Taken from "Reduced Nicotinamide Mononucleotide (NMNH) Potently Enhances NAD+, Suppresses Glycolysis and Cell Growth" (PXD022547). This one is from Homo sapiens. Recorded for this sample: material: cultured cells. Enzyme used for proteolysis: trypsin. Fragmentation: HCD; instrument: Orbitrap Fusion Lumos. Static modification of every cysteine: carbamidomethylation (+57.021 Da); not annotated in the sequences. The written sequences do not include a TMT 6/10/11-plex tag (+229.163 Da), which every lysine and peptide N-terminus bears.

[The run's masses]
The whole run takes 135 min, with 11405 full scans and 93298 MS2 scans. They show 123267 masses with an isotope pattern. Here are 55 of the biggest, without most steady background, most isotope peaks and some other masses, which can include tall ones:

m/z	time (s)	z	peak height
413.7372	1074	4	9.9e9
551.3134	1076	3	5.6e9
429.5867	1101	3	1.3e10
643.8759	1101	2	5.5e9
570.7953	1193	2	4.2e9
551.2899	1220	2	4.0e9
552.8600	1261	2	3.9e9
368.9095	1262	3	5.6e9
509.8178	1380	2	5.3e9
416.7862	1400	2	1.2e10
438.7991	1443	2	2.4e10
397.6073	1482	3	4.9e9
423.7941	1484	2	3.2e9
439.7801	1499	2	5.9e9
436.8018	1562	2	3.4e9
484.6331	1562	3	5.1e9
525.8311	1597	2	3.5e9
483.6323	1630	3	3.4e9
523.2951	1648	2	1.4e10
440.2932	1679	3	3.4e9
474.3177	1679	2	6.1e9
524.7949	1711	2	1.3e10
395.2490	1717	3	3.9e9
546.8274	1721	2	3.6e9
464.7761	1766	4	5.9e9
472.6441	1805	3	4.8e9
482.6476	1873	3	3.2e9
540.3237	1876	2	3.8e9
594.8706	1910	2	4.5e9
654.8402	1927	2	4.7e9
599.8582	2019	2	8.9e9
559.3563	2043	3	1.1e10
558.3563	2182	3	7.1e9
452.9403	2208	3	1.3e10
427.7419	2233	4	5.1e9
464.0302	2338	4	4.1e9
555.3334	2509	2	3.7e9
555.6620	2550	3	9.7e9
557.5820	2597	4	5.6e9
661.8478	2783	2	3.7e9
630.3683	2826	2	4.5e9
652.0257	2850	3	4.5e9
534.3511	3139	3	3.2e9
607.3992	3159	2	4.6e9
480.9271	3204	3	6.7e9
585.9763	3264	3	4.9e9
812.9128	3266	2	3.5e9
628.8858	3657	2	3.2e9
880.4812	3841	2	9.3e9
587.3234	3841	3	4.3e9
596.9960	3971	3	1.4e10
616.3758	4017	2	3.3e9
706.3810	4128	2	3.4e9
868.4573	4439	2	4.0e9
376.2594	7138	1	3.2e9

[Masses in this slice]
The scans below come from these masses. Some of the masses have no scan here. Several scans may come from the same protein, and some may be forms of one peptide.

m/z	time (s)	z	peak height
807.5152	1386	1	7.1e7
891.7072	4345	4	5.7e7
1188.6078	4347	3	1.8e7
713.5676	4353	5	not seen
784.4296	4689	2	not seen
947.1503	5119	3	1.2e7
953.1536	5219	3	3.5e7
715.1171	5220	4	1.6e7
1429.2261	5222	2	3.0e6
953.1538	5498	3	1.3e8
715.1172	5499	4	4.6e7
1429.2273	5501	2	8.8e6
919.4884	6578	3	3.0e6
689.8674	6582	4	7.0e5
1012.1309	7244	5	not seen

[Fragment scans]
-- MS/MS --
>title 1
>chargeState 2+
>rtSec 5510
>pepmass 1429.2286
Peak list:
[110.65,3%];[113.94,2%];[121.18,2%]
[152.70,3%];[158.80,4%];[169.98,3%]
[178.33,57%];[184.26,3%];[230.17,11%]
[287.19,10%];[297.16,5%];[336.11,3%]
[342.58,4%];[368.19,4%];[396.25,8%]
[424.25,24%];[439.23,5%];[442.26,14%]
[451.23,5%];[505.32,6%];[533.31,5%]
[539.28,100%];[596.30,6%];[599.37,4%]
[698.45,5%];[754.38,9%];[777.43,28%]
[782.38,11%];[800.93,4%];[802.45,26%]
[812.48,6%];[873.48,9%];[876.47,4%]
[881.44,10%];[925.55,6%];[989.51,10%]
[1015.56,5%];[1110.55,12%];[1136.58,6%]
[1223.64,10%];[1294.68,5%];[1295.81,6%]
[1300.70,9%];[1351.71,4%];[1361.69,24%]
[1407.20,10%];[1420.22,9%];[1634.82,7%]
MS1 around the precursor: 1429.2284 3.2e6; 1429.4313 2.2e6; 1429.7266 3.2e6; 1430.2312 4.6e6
Interpretation: GHN(deam)GWVTQIATTPQFPDMILSASR (confidence 99%)
From: Small ribosomal subunit protein RACK1 (RACK1, P63244)
Annotated peaks:
- 230.17: whole tag
- 287.19: b1+
- 396.25: a2+
- 424.25: b2+
- 442.26: int(VTQI)
- 533.31: y5+
- 539.28: b3+
- 596.30: b4+
- 754.38: a5+
- 777.43: y7+
- 782.38: b5+
- 881.44: b6+
- 989.51: y9+
- 1110.55: b8+
- 1136.58: y10+
- 1223.64: b9+
- 1294.68: b10+
- 1361.69: y12+
- 1420.22: precursor-H2O++
- 1634.82: y15+

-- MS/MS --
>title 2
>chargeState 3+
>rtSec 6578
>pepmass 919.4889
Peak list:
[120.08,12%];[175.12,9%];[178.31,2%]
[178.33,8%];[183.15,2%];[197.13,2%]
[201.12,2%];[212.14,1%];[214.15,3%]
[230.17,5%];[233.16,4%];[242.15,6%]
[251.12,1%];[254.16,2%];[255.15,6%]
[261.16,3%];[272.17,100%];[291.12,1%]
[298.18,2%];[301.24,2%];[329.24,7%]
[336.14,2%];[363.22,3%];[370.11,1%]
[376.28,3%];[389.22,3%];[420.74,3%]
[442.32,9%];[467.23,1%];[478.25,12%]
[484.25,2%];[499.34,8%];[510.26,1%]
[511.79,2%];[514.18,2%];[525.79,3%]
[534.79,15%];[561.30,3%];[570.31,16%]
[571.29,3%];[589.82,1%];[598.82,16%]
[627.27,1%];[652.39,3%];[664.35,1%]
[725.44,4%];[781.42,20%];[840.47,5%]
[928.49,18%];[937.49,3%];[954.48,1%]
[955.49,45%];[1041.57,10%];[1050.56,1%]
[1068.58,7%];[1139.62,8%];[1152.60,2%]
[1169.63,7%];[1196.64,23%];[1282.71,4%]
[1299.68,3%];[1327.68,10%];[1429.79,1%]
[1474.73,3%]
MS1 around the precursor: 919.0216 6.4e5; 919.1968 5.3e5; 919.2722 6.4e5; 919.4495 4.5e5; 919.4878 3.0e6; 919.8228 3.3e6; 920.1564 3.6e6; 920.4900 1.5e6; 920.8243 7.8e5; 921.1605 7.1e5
Interpretation: VLGPEDDLAGMFLQIFPLSPDPR (confidence 99%)
From: Integrator complex subunit 1 (INTS1, Q8N201)
Annotated peaks:
- 120.08: immonium F
- 175.12: y1+
- 201.12: int(LS)
- 214.15: int(LQ-CO)
- 230.17: whole tag
- 233.16: int(FL-CO)
- 242.15: int(LQ)
- 254.16: y2-H2O+
- 255.15: y2-NH3+
- 261.16: int(FL)
- 272.17: y2+
- 298.18: int(PLS)
- 301.24: a1+
- 329.24: b1+
- 336.14: int(GMF)
- 389.22: int(FLQ)
- 442.32: b2+
- 467.23: y4-NH3+
- 484.25: y4+
- 499.34: b3+
- 510.26: int(PLSPD)
- 571.29: y5+
- 725.44: b5+
- 781.42: y7+
- 840.47: b6+
- 928.49: y8+
- 937.49: b7-H2O+
- 955.49: b7+
- 1041.57: y9+
- 1050.56: b8-H2O+
- 1068.58: b8+
- 1139.62: b9+
- 1152.60: y10-NH3+
- 1169.63: y10+
- 1196.64: b10+
- 1282.71: y11+
- 1299.68: a11+
- 1327.68: b11+
- 1429.79: y12+
- 1474.73: b12+

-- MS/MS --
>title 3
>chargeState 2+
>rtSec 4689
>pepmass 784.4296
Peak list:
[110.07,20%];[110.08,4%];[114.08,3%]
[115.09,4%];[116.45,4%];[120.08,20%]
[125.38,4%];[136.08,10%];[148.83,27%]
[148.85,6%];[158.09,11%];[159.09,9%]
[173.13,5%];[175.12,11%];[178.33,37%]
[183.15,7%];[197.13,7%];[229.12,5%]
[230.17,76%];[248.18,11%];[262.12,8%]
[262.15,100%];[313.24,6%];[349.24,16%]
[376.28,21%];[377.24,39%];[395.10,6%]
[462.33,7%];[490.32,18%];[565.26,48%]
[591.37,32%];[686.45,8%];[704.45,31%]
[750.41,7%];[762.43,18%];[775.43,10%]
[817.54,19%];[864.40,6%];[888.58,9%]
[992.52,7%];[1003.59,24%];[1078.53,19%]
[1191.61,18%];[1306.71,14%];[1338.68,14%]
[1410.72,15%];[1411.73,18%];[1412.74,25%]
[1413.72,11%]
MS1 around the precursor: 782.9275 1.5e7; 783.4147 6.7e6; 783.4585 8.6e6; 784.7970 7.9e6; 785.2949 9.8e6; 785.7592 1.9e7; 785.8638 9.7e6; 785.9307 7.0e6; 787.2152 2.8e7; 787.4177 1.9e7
Interpretation: FITLLADTSDSR (confidence 99%)
From: Integrator complex subunit 1 (INTS1, Q8N201)
Annotated peaks:
- 120.08: immonium F
- 158.09: y1-NH3+
- 175.12: y1+
- 230.17: whole tag
- 262.15: y2+
- 349.24: a1+
- 377.24: b1+
- 462.33: a2+
- 490.32: b2+
- 565.26: y5+
- 591.37: b3+
- 686.45: b4-H2O+
- 704.45: b4+
- 775.43: precursor-H2O++
- 817.54: b5+
- 864.40: y8+
- 888.58: b6+
- 1003.59: b7+
- 1078.53: y10+
- 1191.61: y11+
- 1306.71: b10+

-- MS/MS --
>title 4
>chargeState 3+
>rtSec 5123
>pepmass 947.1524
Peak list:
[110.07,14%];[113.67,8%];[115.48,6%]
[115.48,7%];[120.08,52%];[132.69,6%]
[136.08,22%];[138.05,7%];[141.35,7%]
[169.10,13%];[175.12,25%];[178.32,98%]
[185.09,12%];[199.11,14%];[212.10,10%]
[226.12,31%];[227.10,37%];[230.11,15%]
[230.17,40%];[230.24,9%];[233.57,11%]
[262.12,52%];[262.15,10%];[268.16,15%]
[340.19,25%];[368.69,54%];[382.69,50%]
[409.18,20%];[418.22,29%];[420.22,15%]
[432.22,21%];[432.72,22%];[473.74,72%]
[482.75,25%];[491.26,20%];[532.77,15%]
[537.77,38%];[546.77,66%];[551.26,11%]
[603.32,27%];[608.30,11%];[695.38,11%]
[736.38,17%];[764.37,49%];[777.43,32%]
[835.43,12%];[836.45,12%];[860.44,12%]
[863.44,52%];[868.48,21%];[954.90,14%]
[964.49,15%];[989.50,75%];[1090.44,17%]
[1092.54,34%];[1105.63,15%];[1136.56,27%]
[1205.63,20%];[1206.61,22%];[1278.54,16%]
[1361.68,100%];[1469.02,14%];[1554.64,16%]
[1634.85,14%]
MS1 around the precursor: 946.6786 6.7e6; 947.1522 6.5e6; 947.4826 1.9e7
Compared with scan 1, the neutral mass is about 18.01 Da lighter. Shared peaks include that scan's y7+, y9+, y10+, y12+ and y15+. Shifted by that mass: that scan's b5+ to 764.37, b6+ to 863.44, b8+ to 1092.54, b9+ to 1205.63.
Interpretation: GHN(-nh3)GWVTQIATTPQFPDMILSASR (confidence 70%)
From: Small ribosomal subunit protein RACK1 (RACK1, P63244), if the peptide is right
Annotated peaks:
- 110.07: immonium H
- 120.08: immonium F
- 175.12: y1+
- 199.11: int(TP)
- 212.10: int(TQ-H2O)
- 226.12: int(PQ)
- 230.11: int(TQ)
- 230.17: whole tag
- 262.15: y2+
- 382.69: b5++
- 420.22: y4+
- 432.22: b6++
- 432.72: b6++ M+1
- 473.74: b7-H2O++
- 482.75: b7++
- 537.77: b8-H2O++
- 546.77: b8++
- 603.32: b9++
- 736.38: a5+
- 764.37: b5+
- 777.43: y7+
- 863.44: b6+
- 964.49: b7+
- 989.50: y9+
- 1092.54: b8+
- 1136.56: y10+
- 1205.63: b9+
- 1361.68: y12+
- 1634.85: y15+

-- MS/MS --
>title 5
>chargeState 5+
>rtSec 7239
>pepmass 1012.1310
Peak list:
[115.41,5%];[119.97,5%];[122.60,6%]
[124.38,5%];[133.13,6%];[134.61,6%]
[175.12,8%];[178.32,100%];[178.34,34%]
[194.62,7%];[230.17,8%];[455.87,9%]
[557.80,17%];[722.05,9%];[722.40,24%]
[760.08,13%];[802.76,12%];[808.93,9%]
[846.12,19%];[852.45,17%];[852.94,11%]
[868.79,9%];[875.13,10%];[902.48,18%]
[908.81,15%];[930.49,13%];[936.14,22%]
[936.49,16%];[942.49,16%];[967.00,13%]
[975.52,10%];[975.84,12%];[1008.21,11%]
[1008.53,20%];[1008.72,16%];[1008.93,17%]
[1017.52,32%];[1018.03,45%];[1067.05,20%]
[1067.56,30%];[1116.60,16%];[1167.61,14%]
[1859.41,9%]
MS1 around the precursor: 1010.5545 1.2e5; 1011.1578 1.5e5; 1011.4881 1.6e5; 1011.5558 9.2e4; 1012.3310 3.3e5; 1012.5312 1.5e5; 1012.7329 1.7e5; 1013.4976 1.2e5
Interpretation: unassigned

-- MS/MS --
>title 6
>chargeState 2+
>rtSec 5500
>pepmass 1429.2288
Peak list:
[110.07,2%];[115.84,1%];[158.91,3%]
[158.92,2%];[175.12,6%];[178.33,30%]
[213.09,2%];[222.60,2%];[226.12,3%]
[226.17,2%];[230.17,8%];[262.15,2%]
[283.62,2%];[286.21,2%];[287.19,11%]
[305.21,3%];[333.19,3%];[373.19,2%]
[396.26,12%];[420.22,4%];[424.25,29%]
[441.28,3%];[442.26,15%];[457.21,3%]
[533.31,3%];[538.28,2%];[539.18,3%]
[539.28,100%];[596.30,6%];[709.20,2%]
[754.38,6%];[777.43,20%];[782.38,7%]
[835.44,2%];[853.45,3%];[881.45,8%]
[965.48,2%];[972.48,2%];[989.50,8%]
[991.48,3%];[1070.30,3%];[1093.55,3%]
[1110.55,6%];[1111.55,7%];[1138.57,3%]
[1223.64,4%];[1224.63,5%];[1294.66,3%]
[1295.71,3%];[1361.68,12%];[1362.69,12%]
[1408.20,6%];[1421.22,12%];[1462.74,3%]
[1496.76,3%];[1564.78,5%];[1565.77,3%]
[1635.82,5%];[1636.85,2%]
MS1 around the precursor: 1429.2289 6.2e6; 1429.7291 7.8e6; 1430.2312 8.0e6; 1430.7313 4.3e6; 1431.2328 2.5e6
Same precursor as scan 1 and at about the same time. Shared peaks include scan 1's b6+, b8+, b9+, b10+, y5+, y7+, y9+ and y12+.
Interpretation: GHN(deam)GWVTQIATTPQFPDMILSASR (confidence 99%)
From: Small ribosomal subunit protein RACK1 (RACK1, P63244)
Annotated peaks:
- 110.07: immonium H
- 175.12: y1+
- 213.09: int(PD)
- 226.12: int(PQ)
- 230.17: whole tag
- 262.15: y2+
- 287.19: b1+
- 333.19: y3+
- 373.19: int(PQF)
- 396.26: a2+
- 420.22: y4+
- 424.25: b2+
- 457.21: int(PDMI)
- 533.31: y5+
- 539.28: b3+
- 596.30: b4+
- 754.38: a5+
- 777.43: y7+
- 782.38: b5+
- 853.45: a6+
- 881.45: b6+
- 965.48: b7-NH3+
- 972.48: y9-NH3+
- 989.50: y9+
- 1110.55: b8+
- 1111.55: b8+ M+1
- 1223.64: b9+
- 1294.66: b10+
- 1361.68: y12+
- 1362.69: y12+ M+1
- 1462.74: y13+
- 1496.76: b12+

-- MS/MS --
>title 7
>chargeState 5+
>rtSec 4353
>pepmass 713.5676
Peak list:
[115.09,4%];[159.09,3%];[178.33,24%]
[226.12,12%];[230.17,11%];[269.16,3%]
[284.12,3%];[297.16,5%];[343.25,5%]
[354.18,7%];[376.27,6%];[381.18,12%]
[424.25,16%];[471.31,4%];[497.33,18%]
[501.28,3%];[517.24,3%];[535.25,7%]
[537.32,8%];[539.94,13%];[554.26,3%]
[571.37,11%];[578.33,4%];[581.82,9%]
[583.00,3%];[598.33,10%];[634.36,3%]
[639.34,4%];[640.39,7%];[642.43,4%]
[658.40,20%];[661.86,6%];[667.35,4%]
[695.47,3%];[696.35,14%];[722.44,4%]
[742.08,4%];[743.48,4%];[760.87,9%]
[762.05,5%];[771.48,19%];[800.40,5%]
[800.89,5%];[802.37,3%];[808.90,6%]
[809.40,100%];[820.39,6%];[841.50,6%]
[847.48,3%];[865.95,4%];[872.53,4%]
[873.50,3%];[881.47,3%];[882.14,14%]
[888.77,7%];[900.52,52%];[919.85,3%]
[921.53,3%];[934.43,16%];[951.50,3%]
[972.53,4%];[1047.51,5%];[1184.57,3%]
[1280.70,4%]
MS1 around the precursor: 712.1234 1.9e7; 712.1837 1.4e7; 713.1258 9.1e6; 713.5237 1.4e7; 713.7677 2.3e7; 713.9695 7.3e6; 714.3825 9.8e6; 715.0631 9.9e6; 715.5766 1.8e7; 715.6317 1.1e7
Interpretation: LLDSLEPPGEPGPSTNIPENDTVDGREEK (confidence 99%)
From: Protein TFG (TFG, Q92734)
Annotated peaks:
- 230.17: whole tag
- 284.12: int(PGE)
- 343.25: b1+
- 376.27: y1+
- 381.18: int(EPPG)
- 424.25: y5++
- 535.25: int(PPGEPG)
- 539.94: y12+++
- 554.26: int(PGPSTN)
- 571.37: b3+
- 581.82: y8++
- 634.36: y3+
- 640.39: b4-H2O+
- 658.40: b4+
- 696.35: y10++
- 760.87: y11++
- 762.05: y19+++
- 771.48: b5+
- 800.40: y12-H2O++
- 800.89: y12-NH3++
- 809.40: y12++
- 847.48: y5+
- 865.95: y13++
- 872.53: a6+
- 888.77: y23+++
- 900.52: b6+
- 1280.70: b10+

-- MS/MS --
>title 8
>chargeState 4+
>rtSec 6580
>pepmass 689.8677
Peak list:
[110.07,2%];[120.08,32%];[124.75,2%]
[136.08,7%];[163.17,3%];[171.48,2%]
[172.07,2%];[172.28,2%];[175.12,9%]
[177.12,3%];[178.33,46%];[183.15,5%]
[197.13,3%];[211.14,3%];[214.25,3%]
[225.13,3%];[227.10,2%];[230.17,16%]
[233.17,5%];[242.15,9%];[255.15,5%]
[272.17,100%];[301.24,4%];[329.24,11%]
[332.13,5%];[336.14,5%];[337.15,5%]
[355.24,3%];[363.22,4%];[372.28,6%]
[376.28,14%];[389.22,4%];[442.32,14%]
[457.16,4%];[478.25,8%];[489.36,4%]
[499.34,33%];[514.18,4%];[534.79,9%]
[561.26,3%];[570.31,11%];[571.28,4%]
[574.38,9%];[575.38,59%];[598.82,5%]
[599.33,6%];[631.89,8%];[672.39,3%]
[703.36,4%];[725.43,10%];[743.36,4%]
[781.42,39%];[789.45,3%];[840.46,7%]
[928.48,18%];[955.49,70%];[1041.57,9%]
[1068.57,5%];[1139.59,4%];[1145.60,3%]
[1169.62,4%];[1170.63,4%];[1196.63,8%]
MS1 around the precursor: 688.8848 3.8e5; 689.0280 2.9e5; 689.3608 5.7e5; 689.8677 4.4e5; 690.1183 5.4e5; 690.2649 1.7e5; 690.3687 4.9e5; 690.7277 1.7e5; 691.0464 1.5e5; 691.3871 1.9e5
The same neutral mass as scan 2, at another charge and at about the same time. Shared peaks include that scan's b10+, y1+, y2+, y5+, y7+, y8+, y9+ and y10+.
Interpretation: VLGPEDDLAGMFLQIFPLSPDPR (confidence 99%)
From: Integrator complex subunit 1 (INTS1, Q8N201)
Annotated peaks:
- 120.08: immonium F
- 175.12: y1+
- 183.15: int(PL-CO)
- 211.14: int(PL)
- 227.10: int(PE)
- 230.17: whole tag
- 242.15: int(LQ)
- 255.15: y2-NH3+
- 272.17: y2+
- 301.24: a1+
- 329.24: b1+
- 336.14: int(GMF)
- 355.24: int(LQI)
- 442.32: b2+
- 499.34: b3+
- 571.28: y5+
- 725.43: b5+
- 781.42: y7+
- 840.46: b6+
- 928.48: y8+
- 955.49: b7+
- 1041.57: y9+
- 1068.57: b8+
- 1139.59: b9+
- 1169.62: y10+
- 1170.63: y10+ M+1
- 1196.63: b10+

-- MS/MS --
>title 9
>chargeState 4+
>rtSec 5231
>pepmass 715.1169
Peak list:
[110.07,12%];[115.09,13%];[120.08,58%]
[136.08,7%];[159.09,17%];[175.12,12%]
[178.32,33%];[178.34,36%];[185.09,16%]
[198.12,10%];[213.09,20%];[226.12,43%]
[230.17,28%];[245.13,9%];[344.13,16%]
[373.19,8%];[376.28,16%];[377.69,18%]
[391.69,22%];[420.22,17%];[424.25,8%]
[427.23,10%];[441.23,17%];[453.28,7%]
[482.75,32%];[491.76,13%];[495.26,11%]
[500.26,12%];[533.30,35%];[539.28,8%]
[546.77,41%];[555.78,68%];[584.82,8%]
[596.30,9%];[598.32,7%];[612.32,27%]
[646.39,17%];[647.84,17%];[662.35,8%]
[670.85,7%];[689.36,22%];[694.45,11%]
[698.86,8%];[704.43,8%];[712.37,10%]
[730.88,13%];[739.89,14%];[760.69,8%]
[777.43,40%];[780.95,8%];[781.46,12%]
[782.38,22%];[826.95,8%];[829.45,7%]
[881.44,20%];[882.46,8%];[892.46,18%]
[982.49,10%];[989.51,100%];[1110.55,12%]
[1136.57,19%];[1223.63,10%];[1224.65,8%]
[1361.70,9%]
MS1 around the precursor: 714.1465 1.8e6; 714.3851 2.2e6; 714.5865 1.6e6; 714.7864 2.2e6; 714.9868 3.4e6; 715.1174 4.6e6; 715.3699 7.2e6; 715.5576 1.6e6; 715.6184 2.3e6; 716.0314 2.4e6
The same neutral mass as scan 1, in a different charge state, but 5 min earlier. The peaks in common include that scan's b6+, b8+, b9+, y5+, y7+, y9+, y10+ and y12+.
Interpretation: GHN(deam)GWVTQIATTPQFPDMILSASR (confidence 99%)
From: Small ribosomal subunit protein RACK1 (RACK1, P63244)
Annotated peaks:
- 110.07: immonium H
- 120.08: immonium F
- 159.09: immonium W
- 175.12: y1+
- 185.09: int(PD-CO)
- 198.12: int(PQ-CO)
- 213.09: int(PD)
- 226.12: int(PQ)
- 230.17: whole tag
- 245.13: y2-NH3+
- 344.13: int(PDM)
- 373.19: int(PQF)
- 391.69: b5++
- 420.22: y4+
- 424.25: b2+
- 441.23: b6++
- 482.75: b7-H2O++
- 491.76: b7++
- 495.26: y9++
- 533.30: y5+
- 539.28: b3+
- 546.77: b8-H2O++
- 555.78: b8++
- 596.30: b4+
- 612.32: b9++
- 646.39: y6+
- 647.84: b10++
- 689.36: b11-H2O++
- 739.89: b12-H2O++
- 777.43: y7+
- 782.38: b5+
- 881.44: b6+
- 892.46: y8+
- 982.49: b7+
- 989.51: y9+
- 1110.55: b8+
- 1136.57: y10+
- 1223.63: b9+
- 1361.70: y12+

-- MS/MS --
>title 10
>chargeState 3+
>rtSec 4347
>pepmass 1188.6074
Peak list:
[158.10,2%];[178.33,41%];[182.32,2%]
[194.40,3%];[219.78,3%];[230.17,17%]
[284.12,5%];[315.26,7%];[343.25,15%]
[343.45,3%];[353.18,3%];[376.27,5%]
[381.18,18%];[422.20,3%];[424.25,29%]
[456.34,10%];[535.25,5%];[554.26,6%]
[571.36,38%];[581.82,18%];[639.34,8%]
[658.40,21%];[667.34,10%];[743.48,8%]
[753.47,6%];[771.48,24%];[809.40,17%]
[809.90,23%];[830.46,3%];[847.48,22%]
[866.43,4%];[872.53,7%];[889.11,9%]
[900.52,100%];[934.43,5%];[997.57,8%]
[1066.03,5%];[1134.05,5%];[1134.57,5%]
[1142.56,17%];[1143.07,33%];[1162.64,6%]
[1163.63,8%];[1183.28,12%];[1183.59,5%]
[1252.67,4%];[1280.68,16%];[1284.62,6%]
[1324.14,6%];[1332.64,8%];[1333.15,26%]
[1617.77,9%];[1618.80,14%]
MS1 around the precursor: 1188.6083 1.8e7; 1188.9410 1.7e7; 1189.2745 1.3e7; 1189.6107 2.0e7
The same neutral mass as scan 7, at another charge and at about the same time. Shared peaks include scan 7's b5+, b6+, b10+, y1+, y5+, y5++, y8++ and y12++.
Interpretation: LLDSLEPPGEPGPSTNIPENDTVDGREEK (confidence 90%)
From: Protein TFG (TFG, Q92734)
Annotated peaks:
- 230.17: whole tag
- 284.12: int(PGE)
- 315.26: a1+
- 343.25: b1+
- 376.27: y1+
- 381.18: int(EPPG)
- 424.25: y5++
- 456.34: b2+
- 535.25: int(PPGEPG)
- 554.26: int(PGPSTN)
- 571.36: b3+
- 581.82: y8++
- 658.40: b4+
- 743.48: a5+
- 753.47: b5-H2O+
- 771.48: b5+
- 809.40: y12++
- 809.90: y12++ M+1
- 830.46: y5-NH3+
- 847.48: y5+
- 872.53: a6+
- 900.52: b6+
- 997.57: b7+
- 1134.05: y19-NH3++
- 1142.56: y19++
- 1143.07: y19++ M+1
- 1280.68: b10+
- 1324.14: y23-NH3++
- 1332.64: y23++

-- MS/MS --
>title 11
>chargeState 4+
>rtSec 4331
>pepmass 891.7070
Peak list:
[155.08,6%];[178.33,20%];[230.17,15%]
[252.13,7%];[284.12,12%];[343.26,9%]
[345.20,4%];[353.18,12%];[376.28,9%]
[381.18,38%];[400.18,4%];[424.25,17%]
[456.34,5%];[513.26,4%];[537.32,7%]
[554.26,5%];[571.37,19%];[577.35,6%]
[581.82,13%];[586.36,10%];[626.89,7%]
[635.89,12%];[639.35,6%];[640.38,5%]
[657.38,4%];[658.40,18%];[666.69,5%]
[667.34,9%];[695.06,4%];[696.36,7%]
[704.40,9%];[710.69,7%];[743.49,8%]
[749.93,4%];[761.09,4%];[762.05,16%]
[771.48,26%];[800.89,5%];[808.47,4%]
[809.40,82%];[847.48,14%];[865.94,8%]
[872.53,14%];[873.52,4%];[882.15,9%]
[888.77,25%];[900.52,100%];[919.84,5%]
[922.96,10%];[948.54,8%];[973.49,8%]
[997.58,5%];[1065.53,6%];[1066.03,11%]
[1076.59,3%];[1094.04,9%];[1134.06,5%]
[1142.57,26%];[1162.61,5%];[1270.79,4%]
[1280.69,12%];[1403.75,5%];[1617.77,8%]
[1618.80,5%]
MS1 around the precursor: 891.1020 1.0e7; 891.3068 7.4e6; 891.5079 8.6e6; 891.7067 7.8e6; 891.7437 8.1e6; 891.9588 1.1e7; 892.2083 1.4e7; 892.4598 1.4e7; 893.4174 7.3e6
The same neutral mass as scan 10, at another charge and at about the same time. The peaks in common include that scan's b7+, b10+, y1+, y5+, y5++, y8++, y12++ and y19++.
Interpretation: LLDSLEPPGEPGPSTNIPENDTVDGREEK (confidence 99%)
From: Protein TFG (TFG, Q92734)
Annotated peaks:
- 155.08: int(PG)
- 230.17: whole tag
- 252.13: int(PPG)
- 284.12: int(PGE)
- 343.26: b1+
- 376.28: y1+
- 381.18: int(EPPG)
- 400.18: int(PSTN)
- 424.25: y5++
- 456.34: b2+
- 554.26: int(PGPSTN)
- 571.37: b3+
- 581.82: y8++
- 658.40: b4+
- 696.36: y10++
- 710.69: y17+++
- 743.49: a5+
- 762.05: y19+++
- 771.48: b5+
- 800.89: y12-NH3++
- 809.40: y12++
- 847.48: y5+
- 865.94: y13++
- 872.53: a6+
- 888.77: y23+++
- 900.52: b6+
- 922.96: y14++
- 973.49: y15++
- 997.58: b7+
- 1065.53: y17++
- 1066.03: y17++ M+1
- 1094.04: y18++
- 1134.06: y19-NH3++
- 1142.57: y19++
- 1280.69: b10+

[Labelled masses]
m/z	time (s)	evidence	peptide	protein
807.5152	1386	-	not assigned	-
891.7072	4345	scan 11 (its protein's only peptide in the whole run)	LLDSLEPPGEPGPSTNIPENDTVDGREEK	TFG (rests on one peptide)
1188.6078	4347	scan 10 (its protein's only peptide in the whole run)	LLDSLEPPGEPGPSTNIPENDTVDGREEK	TFG (rests on one peptide)
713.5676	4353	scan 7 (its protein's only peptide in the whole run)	LLDSLEPPGEPGPSTNIPENDTVDGREEK	TFG (rests on one peptide)
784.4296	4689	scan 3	FITLLADTSDSR	INTS1
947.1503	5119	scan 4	GHN(-nh3)GWVTQIATTPQFPDMILSASR (uncertain)	RACK1, if the peptide is right
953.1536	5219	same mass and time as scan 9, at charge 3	GHN(deam)GWVTQIATTPQFPDMILSASR	RACK1
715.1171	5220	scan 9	GHN(deam)GWVTQIATTPQFPDMILSASR	RACK1
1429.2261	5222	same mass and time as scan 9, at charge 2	GHN(deam)GWVTQIATTPQFPDMILSASR	RACK1
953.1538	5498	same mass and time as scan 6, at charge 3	GHN(deam)GWVTQIATTPQFPDMILSASR	RACK1
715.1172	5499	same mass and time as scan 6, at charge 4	GHN(deam)GWVTQIATTPQFPDMILSASR	RACK1
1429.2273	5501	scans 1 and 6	GHN(deam)GWVTQIATTPQFPDMILSASR	RACK1
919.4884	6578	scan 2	VLGPEDDLAGMFLQIFPLSPDPR	INTS1
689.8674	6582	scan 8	VLGPEDDLAGMFLQIFPLSPDPR	INTS1
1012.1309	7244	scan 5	not assigned	-

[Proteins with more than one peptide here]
- Scans 2, 3 and 8: 2 peptides of Integrator complex subunit 1 (INTS1, Q8N201). These scans cover residues 1345-1367 and 1842-1853 of its 2190 residues.